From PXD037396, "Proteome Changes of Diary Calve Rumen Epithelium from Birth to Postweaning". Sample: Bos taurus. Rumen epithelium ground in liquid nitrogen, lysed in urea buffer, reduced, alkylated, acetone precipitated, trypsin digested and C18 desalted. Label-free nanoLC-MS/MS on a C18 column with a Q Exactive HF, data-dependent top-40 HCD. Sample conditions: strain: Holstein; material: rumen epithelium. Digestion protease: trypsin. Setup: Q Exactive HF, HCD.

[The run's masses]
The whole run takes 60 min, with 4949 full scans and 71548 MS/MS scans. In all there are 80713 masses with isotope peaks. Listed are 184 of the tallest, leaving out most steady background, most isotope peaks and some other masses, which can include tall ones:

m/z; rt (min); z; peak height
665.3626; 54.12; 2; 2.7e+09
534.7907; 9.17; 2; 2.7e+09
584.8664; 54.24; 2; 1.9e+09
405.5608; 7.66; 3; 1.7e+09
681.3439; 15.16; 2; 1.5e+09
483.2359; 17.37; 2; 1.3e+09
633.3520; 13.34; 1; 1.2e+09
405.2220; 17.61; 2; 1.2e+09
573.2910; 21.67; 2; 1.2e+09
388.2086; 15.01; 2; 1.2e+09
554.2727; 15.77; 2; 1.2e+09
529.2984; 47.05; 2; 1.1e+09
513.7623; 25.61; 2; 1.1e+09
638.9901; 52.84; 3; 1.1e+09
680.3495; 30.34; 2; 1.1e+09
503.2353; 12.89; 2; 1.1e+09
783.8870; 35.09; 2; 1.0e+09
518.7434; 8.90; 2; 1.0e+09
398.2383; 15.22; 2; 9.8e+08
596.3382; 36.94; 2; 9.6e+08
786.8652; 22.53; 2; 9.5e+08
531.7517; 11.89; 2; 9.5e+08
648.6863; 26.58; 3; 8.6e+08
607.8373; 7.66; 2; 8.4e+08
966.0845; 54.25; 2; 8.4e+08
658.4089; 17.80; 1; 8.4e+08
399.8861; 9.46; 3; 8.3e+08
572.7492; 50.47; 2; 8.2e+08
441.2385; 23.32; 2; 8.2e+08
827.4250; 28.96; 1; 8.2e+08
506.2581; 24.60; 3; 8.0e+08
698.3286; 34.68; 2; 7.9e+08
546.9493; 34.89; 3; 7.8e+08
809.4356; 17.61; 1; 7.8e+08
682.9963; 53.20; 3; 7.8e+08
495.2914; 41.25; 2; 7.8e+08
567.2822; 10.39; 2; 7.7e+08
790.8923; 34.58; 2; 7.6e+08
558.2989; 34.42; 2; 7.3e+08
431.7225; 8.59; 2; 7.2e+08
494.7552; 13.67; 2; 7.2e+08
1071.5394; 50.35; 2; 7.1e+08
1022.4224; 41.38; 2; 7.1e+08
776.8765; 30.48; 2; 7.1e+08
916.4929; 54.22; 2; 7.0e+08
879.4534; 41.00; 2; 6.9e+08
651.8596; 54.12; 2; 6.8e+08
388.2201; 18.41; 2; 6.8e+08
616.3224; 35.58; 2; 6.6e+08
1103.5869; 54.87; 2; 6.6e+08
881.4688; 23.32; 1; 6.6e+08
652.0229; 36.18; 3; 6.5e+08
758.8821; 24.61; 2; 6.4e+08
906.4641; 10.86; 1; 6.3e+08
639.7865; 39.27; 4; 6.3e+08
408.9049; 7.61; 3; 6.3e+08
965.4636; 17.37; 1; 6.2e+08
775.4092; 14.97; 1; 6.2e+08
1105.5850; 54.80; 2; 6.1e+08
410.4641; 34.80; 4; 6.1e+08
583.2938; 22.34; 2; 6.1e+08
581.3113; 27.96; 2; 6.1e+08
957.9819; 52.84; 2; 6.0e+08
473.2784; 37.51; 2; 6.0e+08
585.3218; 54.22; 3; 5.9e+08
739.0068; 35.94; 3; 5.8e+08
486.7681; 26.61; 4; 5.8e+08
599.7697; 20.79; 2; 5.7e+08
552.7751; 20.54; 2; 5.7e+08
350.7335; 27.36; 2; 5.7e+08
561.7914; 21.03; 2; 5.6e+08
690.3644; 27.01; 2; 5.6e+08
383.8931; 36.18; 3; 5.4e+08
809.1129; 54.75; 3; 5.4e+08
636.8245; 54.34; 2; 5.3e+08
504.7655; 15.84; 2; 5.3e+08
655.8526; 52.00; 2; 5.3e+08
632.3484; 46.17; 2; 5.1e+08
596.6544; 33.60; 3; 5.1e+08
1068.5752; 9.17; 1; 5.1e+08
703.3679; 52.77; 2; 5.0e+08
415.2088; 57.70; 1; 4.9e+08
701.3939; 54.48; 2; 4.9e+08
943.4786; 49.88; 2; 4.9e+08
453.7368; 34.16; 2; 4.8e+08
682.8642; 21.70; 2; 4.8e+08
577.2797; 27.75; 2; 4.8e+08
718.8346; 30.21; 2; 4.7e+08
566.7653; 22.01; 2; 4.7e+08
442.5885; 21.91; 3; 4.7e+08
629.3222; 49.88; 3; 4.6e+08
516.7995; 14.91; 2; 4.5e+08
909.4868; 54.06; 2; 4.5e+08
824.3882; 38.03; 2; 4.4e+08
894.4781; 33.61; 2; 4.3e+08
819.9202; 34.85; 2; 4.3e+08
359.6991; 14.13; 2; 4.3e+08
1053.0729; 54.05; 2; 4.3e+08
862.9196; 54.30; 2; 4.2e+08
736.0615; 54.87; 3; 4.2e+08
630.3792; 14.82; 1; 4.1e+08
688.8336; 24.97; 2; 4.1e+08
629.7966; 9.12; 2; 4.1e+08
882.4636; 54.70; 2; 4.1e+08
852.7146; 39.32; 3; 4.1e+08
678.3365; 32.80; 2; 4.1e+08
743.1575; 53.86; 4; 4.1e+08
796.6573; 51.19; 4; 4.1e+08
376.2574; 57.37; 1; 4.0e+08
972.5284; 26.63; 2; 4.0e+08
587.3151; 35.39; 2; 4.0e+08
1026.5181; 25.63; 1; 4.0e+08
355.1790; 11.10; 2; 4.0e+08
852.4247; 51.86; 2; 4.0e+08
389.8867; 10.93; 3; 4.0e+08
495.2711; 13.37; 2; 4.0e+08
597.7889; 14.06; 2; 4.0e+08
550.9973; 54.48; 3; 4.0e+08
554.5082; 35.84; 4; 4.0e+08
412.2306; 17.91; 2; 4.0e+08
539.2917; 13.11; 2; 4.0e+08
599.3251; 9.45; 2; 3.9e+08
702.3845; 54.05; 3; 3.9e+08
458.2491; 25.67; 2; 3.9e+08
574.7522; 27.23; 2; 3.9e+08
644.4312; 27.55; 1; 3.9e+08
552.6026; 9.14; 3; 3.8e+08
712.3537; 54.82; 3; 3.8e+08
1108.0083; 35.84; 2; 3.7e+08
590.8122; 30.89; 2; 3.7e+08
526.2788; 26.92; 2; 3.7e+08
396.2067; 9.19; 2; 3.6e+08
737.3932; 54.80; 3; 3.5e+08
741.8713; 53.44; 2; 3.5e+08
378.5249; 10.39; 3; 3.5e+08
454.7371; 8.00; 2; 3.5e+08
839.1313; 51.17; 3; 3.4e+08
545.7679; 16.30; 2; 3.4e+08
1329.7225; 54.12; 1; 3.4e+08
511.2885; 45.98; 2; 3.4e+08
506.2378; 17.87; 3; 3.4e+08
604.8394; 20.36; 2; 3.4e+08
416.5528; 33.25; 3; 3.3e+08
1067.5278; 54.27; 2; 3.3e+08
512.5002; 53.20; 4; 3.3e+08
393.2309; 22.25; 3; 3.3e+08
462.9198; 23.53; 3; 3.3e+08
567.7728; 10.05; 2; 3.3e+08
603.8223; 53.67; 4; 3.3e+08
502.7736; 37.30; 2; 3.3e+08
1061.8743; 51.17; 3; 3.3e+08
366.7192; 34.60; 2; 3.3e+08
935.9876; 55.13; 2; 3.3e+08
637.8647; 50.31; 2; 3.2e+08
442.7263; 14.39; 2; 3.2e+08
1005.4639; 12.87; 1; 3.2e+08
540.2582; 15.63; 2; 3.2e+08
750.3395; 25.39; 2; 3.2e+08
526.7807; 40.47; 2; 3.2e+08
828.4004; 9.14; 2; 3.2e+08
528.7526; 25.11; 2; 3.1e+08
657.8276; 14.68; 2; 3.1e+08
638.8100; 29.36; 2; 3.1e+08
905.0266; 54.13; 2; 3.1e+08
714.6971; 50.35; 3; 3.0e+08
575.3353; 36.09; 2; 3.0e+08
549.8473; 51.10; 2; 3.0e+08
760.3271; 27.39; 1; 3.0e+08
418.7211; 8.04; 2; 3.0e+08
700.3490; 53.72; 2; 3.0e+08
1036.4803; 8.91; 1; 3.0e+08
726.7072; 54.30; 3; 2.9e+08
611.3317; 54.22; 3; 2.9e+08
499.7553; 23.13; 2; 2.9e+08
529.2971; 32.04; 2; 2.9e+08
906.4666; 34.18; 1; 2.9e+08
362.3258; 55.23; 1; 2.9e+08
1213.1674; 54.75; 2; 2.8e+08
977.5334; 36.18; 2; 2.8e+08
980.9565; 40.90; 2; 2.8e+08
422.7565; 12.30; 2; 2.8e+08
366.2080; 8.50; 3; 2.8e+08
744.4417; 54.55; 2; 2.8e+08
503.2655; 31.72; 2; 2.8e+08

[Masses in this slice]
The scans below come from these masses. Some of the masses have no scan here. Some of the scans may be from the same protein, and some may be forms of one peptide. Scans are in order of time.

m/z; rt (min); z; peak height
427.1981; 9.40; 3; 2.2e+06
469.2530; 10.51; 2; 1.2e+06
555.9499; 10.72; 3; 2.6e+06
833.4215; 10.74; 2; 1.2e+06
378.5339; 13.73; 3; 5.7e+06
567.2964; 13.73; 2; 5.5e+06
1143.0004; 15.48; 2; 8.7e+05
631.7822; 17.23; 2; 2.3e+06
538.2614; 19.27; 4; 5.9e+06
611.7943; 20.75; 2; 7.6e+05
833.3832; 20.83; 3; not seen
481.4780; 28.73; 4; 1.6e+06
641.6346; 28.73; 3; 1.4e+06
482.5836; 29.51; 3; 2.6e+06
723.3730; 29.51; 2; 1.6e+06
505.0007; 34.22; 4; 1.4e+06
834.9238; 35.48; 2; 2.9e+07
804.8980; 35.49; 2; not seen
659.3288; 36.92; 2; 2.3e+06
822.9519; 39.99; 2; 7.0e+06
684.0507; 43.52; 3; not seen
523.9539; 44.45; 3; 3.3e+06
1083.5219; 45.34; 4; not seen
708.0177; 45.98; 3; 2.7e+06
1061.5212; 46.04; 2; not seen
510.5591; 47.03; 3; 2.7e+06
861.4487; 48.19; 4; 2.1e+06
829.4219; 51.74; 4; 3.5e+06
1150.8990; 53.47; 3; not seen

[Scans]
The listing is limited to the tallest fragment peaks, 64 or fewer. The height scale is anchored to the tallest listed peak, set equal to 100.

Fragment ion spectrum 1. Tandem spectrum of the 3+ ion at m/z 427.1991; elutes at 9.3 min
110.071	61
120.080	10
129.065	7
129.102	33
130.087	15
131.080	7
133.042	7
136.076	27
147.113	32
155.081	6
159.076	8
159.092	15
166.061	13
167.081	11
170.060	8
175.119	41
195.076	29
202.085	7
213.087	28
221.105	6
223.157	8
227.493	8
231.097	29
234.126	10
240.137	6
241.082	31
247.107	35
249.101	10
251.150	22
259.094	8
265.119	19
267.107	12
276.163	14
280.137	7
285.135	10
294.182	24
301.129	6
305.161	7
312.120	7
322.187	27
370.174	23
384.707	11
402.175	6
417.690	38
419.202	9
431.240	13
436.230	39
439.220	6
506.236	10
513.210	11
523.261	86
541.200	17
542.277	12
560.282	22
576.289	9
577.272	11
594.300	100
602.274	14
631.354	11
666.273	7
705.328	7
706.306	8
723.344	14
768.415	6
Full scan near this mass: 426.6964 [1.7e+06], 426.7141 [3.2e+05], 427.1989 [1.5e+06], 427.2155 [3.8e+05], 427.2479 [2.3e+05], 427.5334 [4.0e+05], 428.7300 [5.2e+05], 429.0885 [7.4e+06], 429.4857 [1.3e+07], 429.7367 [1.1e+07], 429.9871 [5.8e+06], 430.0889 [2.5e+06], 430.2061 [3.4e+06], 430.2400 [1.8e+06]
Sequence: C[Carbamidomethyl]STYHNQLTR
Assignment confidence: 99%
Could also be: none found
Labelled peaks:
110.071	immonium H
175.119	y(1)
136.076	immonium Y
560.282	y(9)++
276.163	y(2)
384.707	y(6)++
631.354	y(5)
133.042	a(1)
768.415	y(6)
Likely co-fragmented peptide: EEASNFR (2+, m/z 426.70): b(2) 259.094, y(2) 322.187, y(3) 436.230, y(4) 523.261, y(5) 594.300, y(6) 723.344

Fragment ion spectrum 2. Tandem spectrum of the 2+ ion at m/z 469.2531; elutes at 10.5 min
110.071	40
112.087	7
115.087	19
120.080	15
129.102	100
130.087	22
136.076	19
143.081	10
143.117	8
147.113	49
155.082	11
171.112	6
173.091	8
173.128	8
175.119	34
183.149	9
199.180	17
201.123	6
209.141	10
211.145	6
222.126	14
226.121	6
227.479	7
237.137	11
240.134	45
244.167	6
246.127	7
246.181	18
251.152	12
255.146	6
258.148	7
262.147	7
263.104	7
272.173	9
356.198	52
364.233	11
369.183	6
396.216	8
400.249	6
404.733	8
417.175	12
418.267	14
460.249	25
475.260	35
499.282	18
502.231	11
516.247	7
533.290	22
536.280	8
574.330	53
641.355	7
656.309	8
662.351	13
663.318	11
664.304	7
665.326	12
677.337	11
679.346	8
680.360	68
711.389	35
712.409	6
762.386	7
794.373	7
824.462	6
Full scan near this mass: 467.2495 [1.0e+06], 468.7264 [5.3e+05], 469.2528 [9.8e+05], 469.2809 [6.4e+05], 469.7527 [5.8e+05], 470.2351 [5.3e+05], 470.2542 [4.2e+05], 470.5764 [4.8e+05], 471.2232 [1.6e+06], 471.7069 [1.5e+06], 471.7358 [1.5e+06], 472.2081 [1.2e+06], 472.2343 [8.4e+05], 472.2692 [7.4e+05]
Sequence: EKFDATVK
Assignment confidence: 99%
Could also be: none found
Labelled peaks:
129.102	y(1)-H2O
680.360	y(6)
147.113	y(1)
240.134	b(2)-H2O
460.249	precursor-H2O++
130.087	y(1)-NH3
533.290	y(5)
246.181	y(2)
120.080	immonium F
418.267	y(4)
662.351	y(6)-H2O
502.231	b(4)-H2O
404.733	y(7)++
396.216	y(7)-NH3++
258.148	b(2)
201.123	y(4)-NH3++

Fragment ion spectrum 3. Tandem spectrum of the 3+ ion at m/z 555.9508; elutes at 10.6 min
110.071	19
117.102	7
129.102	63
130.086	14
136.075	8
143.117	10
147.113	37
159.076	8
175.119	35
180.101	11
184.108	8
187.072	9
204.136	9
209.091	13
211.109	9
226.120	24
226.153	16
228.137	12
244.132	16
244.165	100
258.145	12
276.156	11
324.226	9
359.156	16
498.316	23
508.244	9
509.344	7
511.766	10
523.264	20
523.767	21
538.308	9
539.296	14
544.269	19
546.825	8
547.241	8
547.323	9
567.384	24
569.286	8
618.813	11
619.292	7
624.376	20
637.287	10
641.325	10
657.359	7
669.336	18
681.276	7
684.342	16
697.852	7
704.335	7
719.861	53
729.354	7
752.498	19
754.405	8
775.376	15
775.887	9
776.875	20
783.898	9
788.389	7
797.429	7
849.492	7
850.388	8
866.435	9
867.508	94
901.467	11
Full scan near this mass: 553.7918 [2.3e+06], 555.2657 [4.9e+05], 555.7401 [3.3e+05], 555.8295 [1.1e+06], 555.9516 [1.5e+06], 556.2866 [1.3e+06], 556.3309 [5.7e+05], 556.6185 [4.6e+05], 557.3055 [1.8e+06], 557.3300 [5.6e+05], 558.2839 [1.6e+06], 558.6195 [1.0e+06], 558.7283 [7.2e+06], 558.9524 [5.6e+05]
Sequence: VQTTVDRPQPMTHR
Assignment confidence: 99%
Could also be: none found
Labelled peaks:
719.861	y(12)++
175.119	y(1)
544.269	y(4)
110.071	immonium H
669.336	y(11)++
775.376	y(13)-NH3++
228.137	b(2)
618.813	y(10)++
511.766	y(8)++
641.325	y(5)
783.898	y(13)++
866.435	y(7)
211.109	b(2)-NH3
569.286	y(9)++

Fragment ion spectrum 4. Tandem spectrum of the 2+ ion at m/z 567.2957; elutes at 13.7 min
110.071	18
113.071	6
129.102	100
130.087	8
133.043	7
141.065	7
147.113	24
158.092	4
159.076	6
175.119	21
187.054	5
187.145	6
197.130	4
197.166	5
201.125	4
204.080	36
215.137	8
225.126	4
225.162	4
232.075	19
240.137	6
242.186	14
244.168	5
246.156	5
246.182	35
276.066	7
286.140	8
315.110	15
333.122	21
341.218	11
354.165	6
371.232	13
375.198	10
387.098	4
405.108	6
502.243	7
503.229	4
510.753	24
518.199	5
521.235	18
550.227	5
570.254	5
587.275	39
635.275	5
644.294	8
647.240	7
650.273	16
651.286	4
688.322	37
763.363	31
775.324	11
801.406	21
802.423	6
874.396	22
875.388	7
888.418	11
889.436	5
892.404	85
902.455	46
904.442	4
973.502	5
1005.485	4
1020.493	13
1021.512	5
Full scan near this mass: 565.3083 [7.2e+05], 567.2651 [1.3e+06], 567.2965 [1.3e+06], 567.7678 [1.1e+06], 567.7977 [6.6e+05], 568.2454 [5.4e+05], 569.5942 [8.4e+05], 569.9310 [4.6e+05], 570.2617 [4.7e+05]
Sequence: LKELEC[Carbamidomethyl]DVK
Assignment confidence: 99%
Could also be: none found
Labelled peaks:
129.102	y(1)-H2O
892.404	y(7)
246.182	y(2)
763.363	y(6)
147.113	y(1)
510.753	y(8)++
874.396	y(7)-H2O
521.235	y(4)
650.273	y(5)
242.186	b(2)
1020.493	y(8)
371.232	b(3)
888.418	b(7)
130.087	y(1)-NH3
133.043	immonium C(cam)
875.388	y(7)-NH3
502.243	y(8)-NH3++
405.108	int(EC[Carbamidomethyl]D)
225.162	b(2)-NH3
387.098	int(EC[Carbamidomethyl]D-H2O)
503.229	y(4)-H2O
Likely co-fragmented peptide: C[Carbamidomethyl]ATITPDEAR (2+, m/z 567.27): y(1) 175.119, b(2) 232.075, y(2) 246.156, b(3) 333.122, y(3) 375.198, y(5) 587.275, y(6) 688.322, y(7) 801.406, y(8) 902.455

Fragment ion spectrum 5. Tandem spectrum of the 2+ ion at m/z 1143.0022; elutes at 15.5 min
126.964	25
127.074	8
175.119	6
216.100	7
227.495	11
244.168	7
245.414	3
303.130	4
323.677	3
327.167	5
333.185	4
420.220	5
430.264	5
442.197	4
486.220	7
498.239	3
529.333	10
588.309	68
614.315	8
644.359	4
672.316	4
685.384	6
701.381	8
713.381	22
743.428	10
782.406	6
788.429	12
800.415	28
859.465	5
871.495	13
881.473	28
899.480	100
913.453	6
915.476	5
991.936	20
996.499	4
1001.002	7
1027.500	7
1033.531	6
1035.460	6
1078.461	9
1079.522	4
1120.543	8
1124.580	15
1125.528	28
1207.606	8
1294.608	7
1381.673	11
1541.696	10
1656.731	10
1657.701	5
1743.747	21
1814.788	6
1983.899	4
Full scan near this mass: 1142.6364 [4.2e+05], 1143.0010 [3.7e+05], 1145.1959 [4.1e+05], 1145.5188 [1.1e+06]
Sequence: SQSPAASDC[Carbamidomethyl]SSSSSSASLPASTGR
Assignment confidence: 99%
Could also be: none found
Labelled peaks:
588.309	y(6)
1743.747	y(18)
991.936	y(21)++
788.429	y(8)
1381.673	y(15)
1656.731	y(17)
1541.696	y(16)
701.381	y(7)
1207.606	y(13)
1120.543	y(12)
216.100	b(2)
1294.608	y(14)
1035.460	y(22)++
1814.788	y(19)
175.119	y(1)
1033.531	y(11)
327.167	int(SPAA)
859.465	y(9)
420.220	y(4)
442.197	int(PAASD)
303.130	b(3)
333.185	y(3)

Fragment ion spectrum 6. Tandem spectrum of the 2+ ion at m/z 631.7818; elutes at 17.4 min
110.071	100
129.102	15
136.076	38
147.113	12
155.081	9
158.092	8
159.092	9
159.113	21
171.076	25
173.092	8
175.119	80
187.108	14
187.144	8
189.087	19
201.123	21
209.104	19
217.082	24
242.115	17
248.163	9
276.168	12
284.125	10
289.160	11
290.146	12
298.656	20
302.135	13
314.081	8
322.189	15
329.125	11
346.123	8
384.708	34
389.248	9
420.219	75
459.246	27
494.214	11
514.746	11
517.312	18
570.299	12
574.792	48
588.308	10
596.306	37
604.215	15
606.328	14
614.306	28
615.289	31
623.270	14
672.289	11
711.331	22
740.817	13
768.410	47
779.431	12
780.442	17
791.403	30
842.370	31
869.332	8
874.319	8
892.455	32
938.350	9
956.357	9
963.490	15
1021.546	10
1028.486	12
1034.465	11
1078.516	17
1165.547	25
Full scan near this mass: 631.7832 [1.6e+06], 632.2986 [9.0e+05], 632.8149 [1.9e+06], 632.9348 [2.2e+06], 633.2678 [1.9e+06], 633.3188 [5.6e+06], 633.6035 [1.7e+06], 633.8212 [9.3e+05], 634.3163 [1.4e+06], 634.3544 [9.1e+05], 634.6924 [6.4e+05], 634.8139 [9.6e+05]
Relative to scan 1, the neutral mass is about 17.03 Da lighter. Recurring here: that scan's y(1), y(2), y(6) and y(6)++.
Sequence: C[Pyro-carbamidomethyl]STYHNQLTR
Assignment confidence: 70%
Could also be: none of these (confidence 30%)
Labelled peaks:
110.071	immonium H
175.119	y(1)
768.410	y(6)
136.076	immonium Y
384.708	y(6)++
517.312	y(4)
623.270	precursor-NH3++
276.168	y(2)
389.248	y(3)
874.319	b(7)
158.092	y(1)-NH3
314.081	b(3)-H2O

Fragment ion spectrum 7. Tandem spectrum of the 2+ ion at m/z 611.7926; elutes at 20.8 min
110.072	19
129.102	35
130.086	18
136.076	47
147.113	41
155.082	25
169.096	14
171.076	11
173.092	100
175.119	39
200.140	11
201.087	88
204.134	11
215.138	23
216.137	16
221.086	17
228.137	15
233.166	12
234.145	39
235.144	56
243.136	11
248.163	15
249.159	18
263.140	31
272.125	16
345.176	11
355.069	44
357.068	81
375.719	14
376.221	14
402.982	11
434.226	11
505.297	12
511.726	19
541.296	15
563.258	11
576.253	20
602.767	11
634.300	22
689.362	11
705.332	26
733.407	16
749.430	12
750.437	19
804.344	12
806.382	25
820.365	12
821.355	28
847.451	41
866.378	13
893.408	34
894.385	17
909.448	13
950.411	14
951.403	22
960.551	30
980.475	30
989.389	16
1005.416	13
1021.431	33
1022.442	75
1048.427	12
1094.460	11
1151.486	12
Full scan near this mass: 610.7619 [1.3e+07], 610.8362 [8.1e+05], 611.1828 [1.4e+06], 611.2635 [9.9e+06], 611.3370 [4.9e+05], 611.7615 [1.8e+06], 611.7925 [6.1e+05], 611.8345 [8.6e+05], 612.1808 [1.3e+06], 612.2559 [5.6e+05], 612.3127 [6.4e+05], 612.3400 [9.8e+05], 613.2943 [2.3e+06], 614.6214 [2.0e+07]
Sequence: ESLSTAAEC[Carbamidomethyl]VR
Assignment confidence: 90%
Could also be: none found
Labelled peaks:
175.119	y(1)
893.408	y(8)
705.332	y(6)
806.382	y(7)
634.300	y(5)
563.258	y(4)

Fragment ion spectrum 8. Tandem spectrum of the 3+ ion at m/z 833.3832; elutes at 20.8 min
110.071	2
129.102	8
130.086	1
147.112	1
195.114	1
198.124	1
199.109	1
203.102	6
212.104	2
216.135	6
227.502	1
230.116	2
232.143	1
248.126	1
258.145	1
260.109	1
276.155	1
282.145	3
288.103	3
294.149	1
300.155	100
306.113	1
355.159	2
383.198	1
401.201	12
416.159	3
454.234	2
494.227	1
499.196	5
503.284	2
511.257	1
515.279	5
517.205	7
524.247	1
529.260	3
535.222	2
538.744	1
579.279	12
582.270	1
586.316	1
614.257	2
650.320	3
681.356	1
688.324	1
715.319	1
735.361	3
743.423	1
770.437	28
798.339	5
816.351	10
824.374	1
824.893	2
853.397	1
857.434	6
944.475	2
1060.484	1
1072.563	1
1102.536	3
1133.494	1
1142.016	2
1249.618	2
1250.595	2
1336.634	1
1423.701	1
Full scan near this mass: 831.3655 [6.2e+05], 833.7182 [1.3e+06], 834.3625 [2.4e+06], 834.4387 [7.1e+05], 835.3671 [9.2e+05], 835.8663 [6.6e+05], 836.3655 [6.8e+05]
Sequence: SKYDSNVSGHSSFGTSPAADNLEK
Assignment confidence: 90%
Could also be: none found
Labelled peaks:
129.102	y(1)-H2O
857.434	y(8)
216.135	b(2)
1102.536	y(11)
944.475	y(9)
503.284	y(4)
1249.618	y(12)
110.071	immonium H
1142.016	y(22)++
199.109	b(2)-NH3
198.124	b(2)-H2O
147.112	y(1)
258.145	y(2)-H2O
494.227	b(4)
276.155	y(2)
1133.494	y(22)-NH3++
1336.634	y(13)
130.086	y(1)-NH3
1060.484	y(21)++

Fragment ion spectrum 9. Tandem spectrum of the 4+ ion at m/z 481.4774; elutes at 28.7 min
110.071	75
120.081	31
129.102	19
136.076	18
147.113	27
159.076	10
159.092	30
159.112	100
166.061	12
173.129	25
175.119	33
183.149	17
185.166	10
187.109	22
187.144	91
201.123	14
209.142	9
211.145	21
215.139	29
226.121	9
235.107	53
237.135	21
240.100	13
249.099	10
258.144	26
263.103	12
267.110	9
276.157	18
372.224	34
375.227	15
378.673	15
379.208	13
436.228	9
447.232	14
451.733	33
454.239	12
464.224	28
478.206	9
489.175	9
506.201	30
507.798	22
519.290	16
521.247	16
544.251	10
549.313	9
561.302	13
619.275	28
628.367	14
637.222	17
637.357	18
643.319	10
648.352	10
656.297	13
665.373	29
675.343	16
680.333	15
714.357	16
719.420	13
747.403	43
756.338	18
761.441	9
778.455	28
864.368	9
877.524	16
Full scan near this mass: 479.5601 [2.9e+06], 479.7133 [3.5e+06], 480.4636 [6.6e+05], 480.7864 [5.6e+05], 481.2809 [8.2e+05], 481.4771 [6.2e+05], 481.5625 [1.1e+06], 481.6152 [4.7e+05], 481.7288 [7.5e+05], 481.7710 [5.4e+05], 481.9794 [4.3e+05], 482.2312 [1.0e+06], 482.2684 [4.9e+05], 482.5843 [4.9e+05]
Sequence: DFVHLSHSMLHGDGTNR
Assignment confidence: 99%
Could also be: none found
Labelled peaks:
110.071	immonium H
235.107	a(2)
175.119	y(1)
120.081	immonium F
619.275	y(6)
756.338	y(7)
521.247	y(14)+++
378.673	y(7)++
447.232	y(4)
656.297	y(12)++
263.103	b(2)
544.251	y(10)++

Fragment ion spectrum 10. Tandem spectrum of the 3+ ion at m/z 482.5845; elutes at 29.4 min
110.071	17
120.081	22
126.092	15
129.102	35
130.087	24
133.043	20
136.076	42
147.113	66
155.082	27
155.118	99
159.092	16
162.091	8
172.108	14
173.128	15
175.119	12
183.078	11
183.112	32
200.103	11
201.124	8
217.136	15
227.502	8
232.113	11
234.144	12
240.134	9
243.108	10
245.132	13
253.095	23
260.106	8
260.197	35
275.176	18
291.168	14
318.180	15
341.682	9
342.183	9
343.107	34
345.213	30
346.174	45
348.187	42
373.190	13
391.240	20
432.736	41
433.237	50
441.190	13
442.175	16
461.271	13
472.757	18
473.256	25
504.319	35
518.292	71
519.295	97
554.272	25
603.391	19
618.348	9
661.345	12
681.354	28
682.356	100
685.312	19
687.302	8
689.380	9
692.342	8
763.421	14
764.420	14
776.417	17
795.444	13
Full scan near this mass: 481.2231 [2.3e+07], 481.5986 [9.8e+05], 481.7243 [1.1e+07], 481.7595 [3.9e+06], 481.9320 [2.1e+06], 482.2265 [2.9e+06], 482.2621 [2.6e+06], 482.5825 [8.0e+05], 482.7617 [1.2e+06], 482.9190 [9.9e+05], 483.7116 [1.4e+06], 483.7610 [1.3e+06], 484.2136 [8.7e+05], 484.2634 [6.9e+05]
Sequence: NQWQLSADDLKK
Assignment confidence: 90%
Could also be: none found
Labelled peaks:
147.113	y(1)
129.102	y(1)-H2O
130.087	y(1)-NH3
776.417	y(7)
159.092	immonium W
243.108	b(2)
618.348	y(5)
689.380	y(6)
Likely co-fragmented peptide: QAC[Carbamidomethyl]VLMIK (2+, m/z 481.76): b(2) 200.103, y(2) 260.197, y(3) 391.240, y(4) 504.319, y(5) 603.391, y(6) 763.421

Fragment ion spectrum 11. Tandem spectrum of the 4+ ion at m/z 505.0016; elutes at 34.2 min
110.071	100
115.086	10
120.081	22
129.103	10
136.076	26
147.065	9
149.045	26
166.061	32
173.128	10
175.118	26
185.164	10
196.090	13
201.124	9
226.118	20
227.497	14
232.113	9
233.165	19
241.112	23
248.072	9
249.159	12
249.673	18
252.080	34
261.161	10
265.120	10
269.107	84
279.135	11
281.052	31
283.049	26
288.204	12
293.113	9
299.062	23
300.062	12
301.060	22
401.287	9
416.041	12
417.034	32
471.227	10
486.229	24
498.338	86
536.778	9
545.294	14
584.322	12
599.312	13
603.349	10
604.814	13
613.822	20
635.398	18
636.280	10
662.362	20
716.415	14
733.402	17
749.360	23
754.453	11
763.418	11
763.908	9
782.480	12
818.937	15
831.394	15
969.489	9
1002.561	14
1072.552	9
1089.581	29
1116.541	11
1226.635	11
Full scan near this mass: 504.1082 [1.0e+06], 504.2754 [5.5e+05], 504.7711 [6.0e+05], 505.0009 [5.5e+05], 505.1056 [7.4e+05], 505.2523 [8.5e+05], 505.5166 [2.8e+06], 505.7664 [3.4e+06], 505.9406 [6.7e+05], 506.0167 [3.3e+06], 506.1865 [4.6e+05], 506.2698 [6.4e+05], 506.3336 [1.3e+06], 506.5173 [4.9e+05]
Sequence: KEGGGGISC[Carbamidomethyl]VLQDGHVFEK
Assignment confidence: 60%
Could also be: none of these (confidence 40%)
Labelled peaks:
110.071	immonium H
486.229	b(6)
120.081	immonium F
831.394	y(7)
599.312	b(7)
129.103	y(1)-H2O
471.227	y(8)-H2O++
1072.552	y(9)
536.778	y(9)++
Likely co-fragmented peptide: MHPQSVLHSGYFHPLLR (4+, m/z 505.51): y(1) 175.118, b(2) 269.107, y(2) 288.204, y(3) 401.287, y(4) 498.338, y(5) 635.398, y(9) 1089.581, y(10) 1226.635

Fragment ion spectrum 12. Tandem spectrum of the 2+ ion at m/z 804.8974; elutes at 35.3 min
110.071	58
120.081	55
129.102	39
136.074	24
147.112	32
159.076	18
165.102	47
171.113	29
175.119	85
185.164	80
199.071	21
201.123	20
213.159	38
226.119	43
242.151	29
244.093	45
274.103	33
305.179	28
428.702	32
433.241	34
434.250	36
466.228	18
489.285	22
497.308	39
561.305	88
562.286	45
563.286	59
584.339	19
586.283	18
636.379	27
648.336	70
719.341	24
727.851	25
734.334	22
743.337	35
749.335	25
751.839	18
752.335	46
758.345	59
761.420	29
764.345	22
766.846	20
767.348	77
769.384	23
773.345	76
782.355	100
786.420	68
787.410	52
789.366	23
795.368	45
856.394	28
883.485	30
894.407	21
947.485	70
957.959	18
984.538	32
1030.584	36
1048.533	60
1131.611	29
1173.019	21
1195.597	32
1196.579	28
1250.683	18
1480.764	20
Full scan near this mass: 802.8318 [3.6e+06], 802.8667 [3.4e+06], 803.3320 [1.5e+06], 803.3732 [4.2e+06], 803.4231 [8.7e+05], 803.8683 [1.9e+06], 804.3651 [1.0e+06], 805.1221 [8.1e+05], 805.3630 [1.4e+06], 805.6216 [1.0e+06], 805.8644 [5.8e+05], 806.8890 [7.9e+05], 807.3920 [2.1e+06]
Sequence: VAN[Deamidated]GAFTGEISP[Oxidation]GMIK
Assignment confidence: 80%
Could also be: VAN[Deamidated]GAFTGEISPGM[Oxidation]IK (confidence 15%)
The peaks do not settle the modification site.
Labelled peaks for the first candidate:
561.305	y(5)
947.485	y(9)
648.336	y(6)
1048.533	y(10)
120.081	immonium F
129.102	y(1)-H2O
147.112	y(1)
1195.597	y(11)
761.420	y(7)
171.113	b(2)
719.341	b(8)

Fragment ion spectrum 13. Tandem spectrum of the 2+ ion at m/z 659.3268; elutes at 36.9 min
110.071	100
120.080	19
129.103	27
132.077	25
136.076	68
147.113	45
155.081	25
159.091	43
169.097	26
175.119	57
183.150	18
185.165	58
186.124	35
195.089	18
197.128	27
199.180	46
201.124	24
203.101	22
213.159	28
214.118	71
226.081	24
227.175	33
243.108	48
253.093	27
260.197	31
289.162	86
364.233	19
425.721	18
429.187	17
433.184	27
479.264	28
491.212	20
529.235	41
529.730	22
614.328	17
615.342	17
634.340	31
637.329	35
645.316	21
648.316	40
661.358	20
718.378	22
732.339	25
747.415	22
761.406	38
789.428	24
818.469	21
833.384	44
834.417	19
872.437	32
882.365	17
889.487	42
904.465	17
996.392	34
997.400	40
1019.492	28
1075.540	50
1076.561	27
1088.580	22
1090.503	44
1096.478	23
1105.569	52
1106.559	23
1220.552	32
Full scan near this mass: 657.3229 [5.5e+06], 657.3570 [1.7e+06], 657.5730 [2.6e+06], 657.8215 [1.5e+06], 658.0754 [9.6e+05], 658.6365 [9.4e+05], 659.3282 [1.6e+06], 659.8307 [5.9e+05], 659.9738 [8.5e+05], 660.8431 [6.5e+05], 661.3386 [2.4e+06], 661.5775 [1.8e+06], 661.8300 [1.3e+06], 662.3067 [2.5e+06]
Relative to scan 10, this peptide measures about 128.09 Da lighter. Recurring here: that scan's b(2) and y(1). Shifted by that mass: scan 10's y(7) to 648.316 (y(6) here).
Sequence: NQWQLSADDLK
Assignment confidence: 99%
Could also be: none found
Labelled peaks:
1075.540	y(9)
243.108	b(2)
147.113	y(1)
159.091	immonium W
648.316	y(6)
761.406	y(7)
872.437	y(8)-NH3
260.197	y(2)
129.103	y(1)-H2O
226.081	b(2)-NH3
429.187	b(3)

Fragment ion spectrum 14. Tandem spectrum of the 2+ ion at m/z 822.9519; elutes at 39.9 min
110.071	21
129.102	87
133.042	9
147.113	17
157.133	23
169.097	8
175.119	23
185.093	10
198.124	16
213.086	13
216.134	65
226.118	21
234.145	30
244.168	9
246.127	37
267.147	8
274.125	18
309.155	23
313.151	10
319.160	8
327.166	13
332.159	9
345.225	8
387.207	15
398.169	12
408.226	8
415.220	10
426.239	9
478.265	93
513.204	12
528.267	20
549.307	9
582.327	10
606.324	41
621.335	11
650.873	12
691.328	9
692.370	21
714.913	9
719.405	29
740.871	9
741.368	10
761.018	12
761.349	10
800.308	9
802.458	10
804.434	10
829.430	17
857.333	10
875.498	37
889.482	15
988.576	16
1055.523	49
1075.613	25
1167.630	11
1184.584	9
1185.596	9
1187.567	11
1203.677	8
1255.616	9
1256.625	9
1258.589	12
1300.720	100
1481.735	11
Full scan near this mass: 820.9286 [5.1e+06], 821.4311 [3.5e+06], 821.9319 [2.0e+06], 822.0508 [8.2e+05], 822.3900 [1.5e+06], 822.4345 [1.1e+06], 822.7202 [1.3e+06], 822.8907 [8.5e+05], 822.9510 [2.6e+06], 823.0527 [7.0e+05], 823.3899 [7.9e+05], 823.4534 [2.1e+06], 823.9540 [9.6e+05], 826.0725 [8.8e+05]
Sequence: [Acetyl]-SSKPQSIGVIGAPFSK
Assignment confidence: 99%
Could also be: none found
Labelled peaks:
1300.720	y(13)
478.265	y(4)
129.102	y(1)-H2O
216.134	y(2)-H2O
606.324	y(6)
875.498	y(9)
234.145	y(2)
719.405	y(7)
1075.613	y(11)
226.118	int(PQ)
147.113	y(1)
988.576	y(10)
198.124	int(PQ-CO)
327.166	b(3)-H2O
650.873	y(13)++
1167.630	b(12)
1481.735	b(15)-NH3
313.151	int(PQS)
582.327	int(PQSIGV)
714.913	y(14)++
332.159	int(PFS)
549.307	y(5)
169.097	int(AP)
1203.677	y(12)

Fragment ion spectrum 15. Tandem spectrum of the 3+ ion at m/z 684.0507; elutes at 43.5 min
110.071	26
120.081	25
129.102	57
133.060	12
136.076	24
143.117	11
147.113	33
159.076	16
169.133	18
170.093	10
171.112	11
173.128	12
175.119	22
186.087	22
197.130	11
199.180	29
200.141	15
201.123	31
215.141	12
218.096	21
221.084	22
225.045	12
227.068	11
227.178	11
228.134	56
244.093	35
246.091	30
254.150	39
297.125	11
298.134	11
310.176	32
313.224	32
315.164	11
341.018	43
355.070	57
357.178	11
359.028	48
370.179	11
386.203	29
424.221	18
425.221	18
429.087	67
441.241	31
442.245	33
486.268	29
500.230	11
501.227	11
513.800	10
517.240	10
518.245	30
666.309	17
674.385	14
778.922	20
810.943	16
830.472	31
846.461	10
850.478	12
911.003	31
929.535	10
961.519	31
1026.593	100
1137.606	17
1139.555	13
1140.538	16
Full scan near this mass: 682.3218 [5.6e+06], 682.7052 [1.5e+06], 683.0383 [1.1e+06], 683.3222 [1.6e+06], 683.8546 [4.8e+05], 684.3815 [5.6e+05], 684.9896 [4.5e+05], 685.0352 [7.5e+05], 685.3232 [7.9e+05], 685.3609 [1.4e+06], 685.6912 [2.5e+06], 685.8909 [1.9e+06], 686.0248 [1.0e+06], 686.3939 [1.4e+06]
Sequence: KTSISFLSRPDLPNLAYK
Assignment confidence: 75%
Could also be: none of these (confidence 25%)
Labelled peaks:
129.102	y(1)-H2O
147.113	y(1)
310.176	y(2)
961.519	y(17)++
911.003	y(16)++
120.081	immonium F
136.076	immonium Y
778.922	b(14)++
810.943	y(14)++
846.461	b(8)-H2O

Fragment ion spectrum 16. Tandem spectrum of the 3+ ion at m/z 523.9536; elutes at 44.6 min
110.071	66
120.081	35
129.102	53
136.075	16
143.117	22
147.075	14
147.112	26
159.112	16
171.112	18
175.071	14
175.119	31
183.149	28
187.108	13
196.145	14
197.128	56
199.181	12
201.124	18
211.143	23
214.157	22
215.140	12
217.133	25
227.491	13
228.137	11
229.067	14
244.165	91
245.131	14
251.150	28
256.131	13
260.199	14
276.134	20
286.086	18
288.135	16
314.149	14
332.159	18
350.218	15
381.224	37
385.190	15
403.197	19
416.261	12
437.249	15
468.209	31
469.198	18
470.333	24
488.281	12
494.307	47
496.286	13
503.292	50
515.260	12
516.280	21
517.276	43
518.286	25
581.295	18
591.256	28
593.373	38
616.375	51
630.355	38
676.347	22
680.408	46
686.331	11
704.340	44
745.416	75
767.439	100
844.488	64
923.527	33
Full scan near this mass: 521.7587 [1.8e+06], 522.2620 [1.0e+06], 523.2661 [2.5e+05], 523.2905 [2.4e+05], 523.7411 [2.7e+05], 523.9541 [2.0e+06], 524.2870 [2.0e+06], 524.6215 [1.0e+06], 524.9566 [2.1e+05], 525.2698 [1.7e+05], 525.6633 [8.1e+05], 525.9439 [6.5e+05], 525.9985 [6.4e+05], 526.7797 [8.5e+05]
Sequence: LPFSAMGVSSVIHPK
Assignment confidence: 99%
Could also be: none found
Labelled peaks:
767.439	y(7)
244.165	y(2)
110.071	immonium H
129.102	y(1)-H2O
494.307	y(4)
680.408	y(6)
704.340	b(7)
593.373	y(5)
381.224	y(3)
120.081	immonium F
923.527	y(9)
591.256	int(PFSAMG)
183.149	a(2)
147.112	y(1)
211.143	b(2)
676.347	a(7)
516.280	b(5)
403.197	int(PFSA)
332.159	int(PFS)
288.135	int(MGV)
350.218	int(VIH)
437.249	int(SVIH)
314.149	int(PFS-H2O)
686.331	b(7)-H2O

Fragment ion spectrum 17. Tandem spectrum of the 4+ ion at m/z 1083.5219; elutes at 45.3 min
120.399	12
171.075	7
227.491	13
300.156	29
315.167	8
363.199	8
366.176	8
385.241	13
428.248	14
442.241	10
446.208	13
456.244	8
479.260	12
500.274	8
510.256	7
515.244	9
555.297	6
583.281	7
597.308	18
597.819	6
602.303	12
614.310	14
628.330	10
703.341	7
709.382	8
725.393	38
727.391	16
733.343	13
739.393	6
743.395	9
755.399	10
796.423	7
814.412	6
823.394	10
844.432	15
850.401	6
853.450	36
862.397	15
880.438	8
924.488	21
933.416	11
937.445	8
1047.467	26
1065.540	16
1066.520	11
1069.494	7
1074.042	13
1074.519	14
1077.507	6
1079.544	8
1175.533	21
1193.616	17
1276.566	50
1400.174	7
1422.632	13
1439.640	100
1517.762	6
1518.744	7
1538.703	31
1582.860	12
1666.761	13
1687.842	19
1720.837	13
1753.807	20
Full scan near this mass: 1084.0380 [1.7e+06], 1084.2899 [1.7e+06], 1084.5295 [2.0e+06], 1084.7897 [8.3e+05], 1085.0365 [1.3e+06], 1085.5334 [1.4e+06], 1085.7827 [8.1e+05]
Sequence: not identified

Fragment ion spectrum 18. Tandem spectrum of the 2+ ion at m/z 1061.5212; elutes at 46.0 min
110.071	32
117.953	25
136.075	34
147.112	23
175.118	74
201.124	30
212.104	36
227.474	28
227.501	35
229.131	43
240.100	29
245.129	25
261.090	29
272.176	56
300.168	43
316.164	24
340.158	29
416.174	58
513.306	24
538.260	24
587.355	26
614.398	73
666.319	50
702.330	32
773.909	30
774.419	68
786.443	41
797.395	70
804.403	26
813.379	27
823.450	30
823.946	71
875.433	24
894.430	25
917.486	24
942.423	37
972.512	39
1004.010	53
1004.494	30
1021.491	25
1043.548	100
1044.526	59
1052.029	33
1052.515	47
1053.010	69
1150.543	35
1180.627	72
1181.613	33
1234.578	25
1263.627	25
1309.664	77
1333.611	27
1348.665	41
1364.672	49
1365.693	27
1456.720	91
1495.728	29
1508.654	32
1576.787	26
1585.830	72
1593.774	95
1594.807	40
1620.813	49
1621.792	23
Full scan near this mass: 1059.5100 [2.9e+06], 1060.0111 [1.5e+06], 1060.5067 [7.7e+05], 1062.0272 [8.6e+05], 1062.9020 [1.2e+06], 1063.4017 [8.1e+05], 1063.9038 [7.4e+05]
Sequence: DGTAAIHFEHAWGDGVAVLR
Assignment confidence: 99%
Could also be: none found
Labelled peaks:
1043.548	y(10)
1593.774	y(14)
1456.720	y(13)
1309.664	y(12)
175.118	y(1)
614.398	y(6)
1180.627	y(11)
797.395	y(14)++
1053.010	precursor-NH3++
416.174	b(5)
1004.010	y(19)++
666.319	b(7)
1052.515	precursor-H2O++
786.443	y(8)
972.512	y(9)
942.423	b(9)
1150.543	b(11)
110.071	immonium H
1508.654	b(14)
813.379	b(8)
1576.787	y(14)-NH3

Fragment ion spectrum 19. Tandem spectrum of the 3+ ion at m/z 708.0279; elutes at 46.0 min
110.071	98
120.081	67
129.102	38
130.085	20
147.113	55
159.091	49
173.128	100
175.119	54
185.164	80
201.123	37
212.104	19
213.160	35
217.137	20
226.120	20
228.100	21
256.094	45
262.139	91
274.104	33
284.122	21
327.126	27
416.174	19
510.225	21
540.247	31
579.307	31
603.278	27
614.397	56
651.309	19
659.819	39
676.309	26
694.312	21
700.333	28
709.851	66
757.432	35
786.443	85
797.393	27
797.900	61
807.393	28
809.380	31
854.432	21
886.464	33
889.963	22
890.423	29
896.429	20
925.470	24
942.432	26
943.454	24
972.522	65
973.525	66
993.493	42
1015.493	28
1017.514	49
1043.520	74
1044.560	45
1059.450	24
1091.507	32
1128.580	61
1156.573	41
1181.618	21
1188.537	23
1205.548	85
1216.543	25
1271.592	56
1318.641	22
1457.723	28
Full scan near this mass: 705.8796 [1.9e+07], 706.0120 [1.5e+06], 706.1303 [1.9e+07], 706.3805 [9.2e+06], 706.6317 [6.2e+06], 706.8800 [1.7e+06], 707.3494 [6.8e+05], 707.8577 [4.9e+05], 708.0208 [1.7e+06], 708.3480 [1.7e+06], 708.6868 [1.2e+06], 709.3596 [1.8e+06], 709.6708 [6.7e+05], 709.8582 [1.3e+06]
Same neutral mass as scan 18, at another charge and at about the same time. The peaks in common include scan 18's b(5), b(9), y(1), y(6), y(8), y(9) and y(14)++.
Sequence: DGTAAIHFEHAWGDGVAVLR
Assignment confidence: 90%
Could also be: none found
Labelled peaks:
110.071	immonium H
786.443	y(8)
120.081	immonium F
973.525	y(9) isotope
972.522	y(9)
614.397	y(6)
175.119	y(1)
159.091	immonium W
256.094	b(3)-H2O
274.104	b(3)
540.247	b(10)++
327.126	b(4)-H2O
797.393	y(14)++
942.432	b(9)
416.174	b(5)

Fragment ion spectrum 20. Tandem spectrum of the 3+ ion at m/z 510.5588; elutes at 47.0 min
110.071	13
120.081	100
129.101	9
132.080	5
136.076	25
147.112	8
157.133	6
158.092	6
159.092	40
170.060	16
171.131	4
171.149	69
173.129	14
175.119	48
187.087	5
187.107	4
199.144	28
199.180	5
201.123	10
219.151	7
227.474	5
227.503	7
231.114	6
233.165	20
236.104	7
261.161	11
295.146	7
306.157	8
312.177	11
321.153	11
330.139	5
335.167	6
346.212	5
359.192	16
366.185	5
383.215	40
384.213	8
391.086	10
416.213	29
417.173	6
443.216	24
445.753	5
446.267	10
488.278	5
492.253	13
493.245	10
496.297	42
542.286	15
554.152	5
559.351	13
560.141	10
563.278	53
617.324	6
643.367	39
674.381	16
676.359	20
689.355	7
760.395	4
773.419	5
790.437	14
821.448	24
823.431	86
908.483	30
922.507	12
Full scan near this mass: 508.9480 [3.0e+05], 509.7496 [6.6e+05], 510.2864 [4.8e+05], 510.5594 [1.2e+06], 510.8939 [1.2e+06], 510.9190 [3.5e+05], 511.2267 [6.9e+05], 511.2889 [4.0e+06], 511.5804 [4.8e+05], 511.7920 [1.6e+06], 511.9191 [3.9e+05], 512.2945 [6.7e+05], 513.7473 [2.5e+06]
Sequence: WC[Carbamidomethyl]DDYFFIAHR
Assignment confidence: 99%
Could also be: none found
Labelled peaks:
120.081	immonium F
175.119	y(1)
496.297	y(4)
383.215	y(3)
159.092	immonium W
643.367	y(5)
136.076	immonium Y
790.437	y(6)
110.071	immonium H
312.177	y(2)
158.092	y(1)-NH3
554.152	int(C[Carbamidomethyl]DDY)
366.185	y(3)-NH3
Likely co-fragmented peptide: VVFIFGPDK (2+, m/z 511.29): y(1) 147.112, b(2) 199.144, b(3) 346.212, y(3) 359.192, y(4) 416.213, y(5) 563.278, y(7) 823.431, y(8) 922.507

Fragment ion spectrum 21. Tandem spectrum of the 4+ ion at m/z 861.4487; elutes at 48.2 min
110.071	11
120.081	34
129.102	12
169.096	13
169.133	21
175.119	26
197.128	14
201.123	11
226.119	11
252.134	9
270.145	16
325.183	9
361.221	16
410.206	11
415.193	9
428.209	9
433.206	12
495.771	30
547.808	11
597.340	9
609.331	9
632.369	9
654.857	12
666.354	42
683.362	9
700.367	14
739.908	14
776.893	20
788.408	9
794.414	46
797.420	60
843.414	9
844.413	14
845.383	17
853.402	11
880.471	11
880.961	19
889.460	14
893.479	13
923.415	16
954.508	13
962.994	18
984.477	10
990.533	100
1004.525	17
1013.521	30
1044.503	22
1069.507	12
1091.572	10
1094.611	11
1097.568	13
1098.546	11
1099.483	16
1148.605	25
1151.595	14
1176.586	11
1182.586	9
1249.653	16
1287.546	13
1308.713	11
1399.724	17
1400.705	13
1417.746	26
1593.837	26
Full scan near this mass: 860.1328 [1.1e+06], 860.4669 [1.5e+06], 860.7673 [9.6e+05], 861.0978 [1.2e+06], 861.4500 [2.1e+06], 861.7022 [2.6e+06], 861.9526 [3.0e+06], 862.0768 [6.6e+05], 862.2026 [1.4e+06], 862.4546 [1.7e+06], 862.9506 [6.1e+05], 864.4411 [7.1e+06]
Sequence: KRPIHLSFDVDGLDPSFTPATGTPVQGGLTYR
Assignment confidence: 99%
Could also be: none found
Labelled peaks:
990.533	y(9)
797.420	b(14)++
794.414	y(7)
666.354	y(6)
120.081	immonium F
495.771	y(9)++
1013.521	b(18)++
1417.746	y(14)
175.119	y(1)
1593.837	b(14)
1148.605	y(11)
169.133	int(PV-CO)
880.961	b(16)-NH3++
962.994	b(17)++
1004.525	b(18)-H2O++
1399.724	y(14)-H2O
1249.653	y(12)
270.145	int(TPA)
739.908	b(13)++
197.128	int(PV)
889.460	b(16)++
700.367	y(14)-H2O++
893.479	y(8)
1097.568	b(20)++
1400.705	y(14)-NH3
169.096	int(PA)
654.857	b(11)++
433.206	int(PSFT)
1176.586	b(22)++
201.123	int(LS)
110.071	immonium H
1308.713	b(11)
547.808	b(9)++
1094.611	b(9)
1091.572	y(10)
788.408	b(14)-H2O++
597.340	b(10)++
683.362	b(12)++
609.331	y(5)
252.134	int(TPA-H2O)

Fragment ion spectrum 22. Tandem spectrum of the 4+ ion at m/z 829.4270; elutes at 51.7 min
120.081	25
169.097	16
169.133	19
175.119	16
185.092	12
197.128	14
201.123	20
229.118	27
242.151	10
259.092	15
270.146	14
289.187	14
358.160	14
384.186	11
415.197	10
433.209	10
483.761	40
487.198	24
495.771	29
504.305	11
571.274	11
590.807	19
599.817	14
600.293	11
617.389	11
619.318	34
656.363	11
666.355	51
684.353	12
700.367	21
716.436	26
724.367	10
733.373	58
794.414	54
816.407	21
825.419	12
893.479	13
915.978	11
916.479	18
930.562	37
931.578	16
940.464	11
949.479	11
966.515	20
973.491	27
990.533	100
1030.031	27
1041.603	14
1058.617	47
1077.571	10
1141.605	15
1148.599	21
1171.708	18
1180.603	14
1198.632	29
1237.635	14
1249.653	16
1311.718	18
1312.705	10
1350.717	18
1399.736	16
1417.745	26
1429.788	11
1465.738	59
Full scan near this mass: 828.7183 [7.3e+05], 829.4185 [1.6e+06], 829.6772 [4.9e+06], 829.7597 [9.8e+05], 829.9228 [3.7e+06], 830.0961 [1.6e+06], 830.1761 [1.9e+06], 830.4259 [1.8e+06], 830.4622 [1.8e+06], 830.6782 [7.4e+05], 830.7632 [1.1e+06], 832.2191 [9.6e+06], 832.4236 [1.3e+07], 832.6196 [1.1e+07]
Against scan 21, this peptide measures about 128.09 Da lighter. The peaks in common include scan 21's y(6), y(7), y(8), y(9), y(9)++, y(11), y(12) and y(14). Moved by the same mass, divided by the ion's charge: scan 21's b(9) to 966.515 (b(8) here), b(9)++ to 483.761 (b(8)++ here), b(11) to 1180.603 (b(10) here), b(11)++ to 590.807 (b(10)++ here), b(12)++ to 619.318 (b(11)++ here).
Sequence: RPIHLSFDVDGLDPSFTPATGTPVQGGLTYR
Assignment confidence: 99%
Could also be: none found
Labelled peaks:
990.533	y(9)
1465.738	b(13)
733.373	b(13)++
794.414	y(7)
666.355	y(6)
483.761	b(8)++
619.318	b(11)++
495.771	y(9)++
229.118	int(LD)
1417.745	y(14)
120.081	immonium F
700.367	y(14)-H2O++
816.407	b(15)-H2O++
1148.599	y(11)
201.123	int(LS)
966.515	b(8)
169.133	int(PV-CO)
590.807	b(10)++
916.479	y(18)-H2O++
1350.717	b(12)
169.097	int(PA)
1249.653	y(12)
175.119	y(1)
1399.736	y(14)-H2O
270.146	int(TPA)
1180.603	b(10)
197.128	int(PV)
1237.635	b(11)
893.479	y(8)
185.092	int(PS)
825.419	b(15)++
940.464	b(17)-H2O++
504.305	b(4)
949.479	b(17)++
617.389	b(5)
433.209	int(PSFT)
724.367	b(13)-H2O++

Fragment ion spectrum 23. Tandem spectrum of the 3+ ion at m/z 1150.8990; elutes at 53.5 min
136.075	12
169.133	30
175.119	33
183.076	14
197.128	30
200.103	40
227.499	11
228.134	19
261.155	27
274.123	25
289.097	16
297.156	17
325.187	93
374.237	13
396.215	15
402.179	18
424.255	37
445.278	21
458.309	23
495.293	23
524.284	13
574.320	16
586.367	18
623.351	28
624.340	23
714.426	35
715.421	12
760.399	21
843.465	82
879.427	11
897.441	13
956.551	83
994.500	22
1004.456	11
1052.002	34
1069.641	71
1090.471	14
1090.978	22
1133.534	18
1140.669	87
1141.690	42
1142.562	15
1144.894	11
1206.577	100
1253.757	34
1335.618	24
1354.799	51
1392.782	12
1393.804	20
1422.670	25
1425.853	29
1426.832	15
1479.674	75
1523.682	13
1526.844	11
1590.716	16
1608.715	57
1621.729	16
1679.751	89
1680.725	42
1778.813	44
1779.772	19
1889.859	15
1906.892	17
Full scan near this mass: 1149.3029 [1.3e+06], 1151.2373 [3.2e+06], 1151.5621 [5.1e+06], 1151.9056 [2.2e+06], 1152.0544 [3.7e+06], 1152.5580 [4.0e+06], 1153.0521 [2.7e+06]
Sequence: LC[Carbamidomethyl]QPEGIHIC[Carbamidomethyl]DGTEAENTATLALLEQQGLIR
Assignment confidence: 90%
Could also be: none found
Labelled peaks:
1140.669	y(10)
956.551	y(8)
843.465	y(7)
1069.641	y(9)
1354.799	y(12)
714.426	y(6)
1253.757	y(11)
175.119	y(1)
1425.853	y(13)
274.123	b(2)
458.309	y(4)
1090.978	b(20)-NH3++
586.367	y(5)
402.179	b(3)
1090.471	b(20)-H2O++
1144.894	precursor-H2O+++
Likely co-fragmented peptide: AQPVQVAEGSEPDSFWEALGGK (2+, m/z 1151.55): b(2) 200.103, y(3) 261.155, b(3) 297.156, y(4) 374.237, y(5) 445.278, b(5) 524.284, y(6) 574.320, b(6) 623.351, y(7) 760.399, y(9) 994.500, y(11) 1206.577, y(12) 1335.618, y(14) 1479.674, y(15) 1608.715, y(16) 1679.751, y(17) 1778.813, y(18) 1906.892

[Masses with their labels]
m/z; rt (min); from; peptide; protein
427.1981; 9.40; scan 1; C[Carbamidomethyl]STYHNQLTR; CPT2
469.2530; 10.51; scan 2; EKFDATVK; CPT2
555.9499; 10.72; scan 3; VQTTVDRPQPMTHR; BAG3
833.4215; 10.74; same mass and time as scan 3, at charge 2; VQTTVDRPQPMTHR; BAG3
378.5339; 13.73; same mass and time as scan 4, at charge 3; LKELEC[Carbamidomethyl]DVK; ARG1
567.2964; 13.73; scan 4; LKELEC[Carbamidomethyl]DVK; ARG1
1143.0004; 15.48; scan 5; SQSPAASDC[Carbamidomethyl]SSSSSSASLPASTGR; BAG3
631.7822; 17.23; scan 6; C[Pyro-carbamidomethyl]STYHNQLTR (uncertain); CPT2, if the peptide is right
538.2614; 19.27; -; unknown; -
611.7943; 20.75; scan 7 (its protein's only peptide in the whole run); ESLSTAAEC[Carbamidomethyl]VR; EXOC8 (rests on one peptide)
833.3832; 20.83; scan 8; SKYDSNVSGHSSFGTSPAADNLEK; Ociad1
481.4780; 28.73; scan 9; DFVHLSHSMLHGDGTNR; CPT2
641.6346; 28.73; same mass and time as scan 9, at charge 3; DFVHLSHSMLHGDGTNR; CPT2
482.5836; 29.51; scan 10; NQWQLSADDLKK; CNP
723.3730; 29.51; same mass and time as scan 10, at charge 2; NQWQLSADDLKK; CNP
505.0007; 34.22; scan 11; KEGGGGISC[Carbamidomethyl]VLQDGHVFEK (uncertain); CPOX, if the peptide is right
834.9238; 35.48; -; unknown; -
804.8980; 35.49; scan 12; VAN[Deamidated]GAFTGEISP[Oxidation]GMIK (site uncertain); TPI1
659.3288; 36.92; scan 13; NQWQLSADDLK; CNP
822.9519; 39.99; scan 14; [Acetyl]-SSKPQSIGVIGAPFSK; ARG1
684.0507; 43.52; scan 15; KTSISFLSRPDLPNLAYK (uncertain); ABHD10, if the peptide is right
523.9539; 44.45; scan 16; LPFSAMGVSSVIHPK; CPOX
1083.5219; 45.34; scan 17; unknown; -
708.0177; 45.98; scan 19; DGTAAIHFEHAWGDGVAVLR; CPT2
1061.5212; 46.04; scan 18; DGTAAIHFEHAWGDGVAVLR; CPT2
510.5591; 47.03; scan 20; WC[Carbamidomethyl]DDYFFIAHR; CPOX
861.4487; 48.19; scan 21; KRPIHLSFDVDGLDPSFTPATGTPVQGGLTYR; ARG1
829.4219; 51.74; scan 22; RPIHLSFDVDGLDPSFTPATGTPVQGGLTYR; ARG1
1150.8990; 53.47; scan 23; LC[Carbamidomethyl]QPEGIHIC[Carbamidomethyl]DGTEAENTATLALLEQQGLIR; PCK2

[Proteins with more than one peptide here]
- Scans 1, 2, 9, 18 and 19: 4 peptides of Carnitine O-palmitoyltransferase 2, mitochondrial (CPT2, Q2KJB7). These scans cover residues 334-350, 363-382, 432-439 and 535-544 of its 658 residues. Scan 6 may belong here too.
- Scans 3 and 5: 2 peptides of BAG family molecular chaperone regulator 3 (BAG3, F1MIU2). These scans cover residues 173-196 and 298-311 of its 585 residues.
- Scans 4, 14, 21 and 22: 4 peptides of Arginase-1 (ARG1, Q2KJ64). These scans cover residues 2-17, 40-48 and 224-255 of its 322 residues.
- Scans 10 and 13: 2 peptides of 2',3'-cyclic-nucleotide 3'-phosphodiesterase (CNP, P06623). These scans cover residues 144-155 of its 400 residues.
- Scans 16 and 20: 2 peptides of Oxygen-dependent coproporphyrinogen-III oxidase, mitochondrial (CPOX, E1BKY9). These scans cover residues 231-245 and 313-323 of its 449 residues. Scan 11 may belong here too.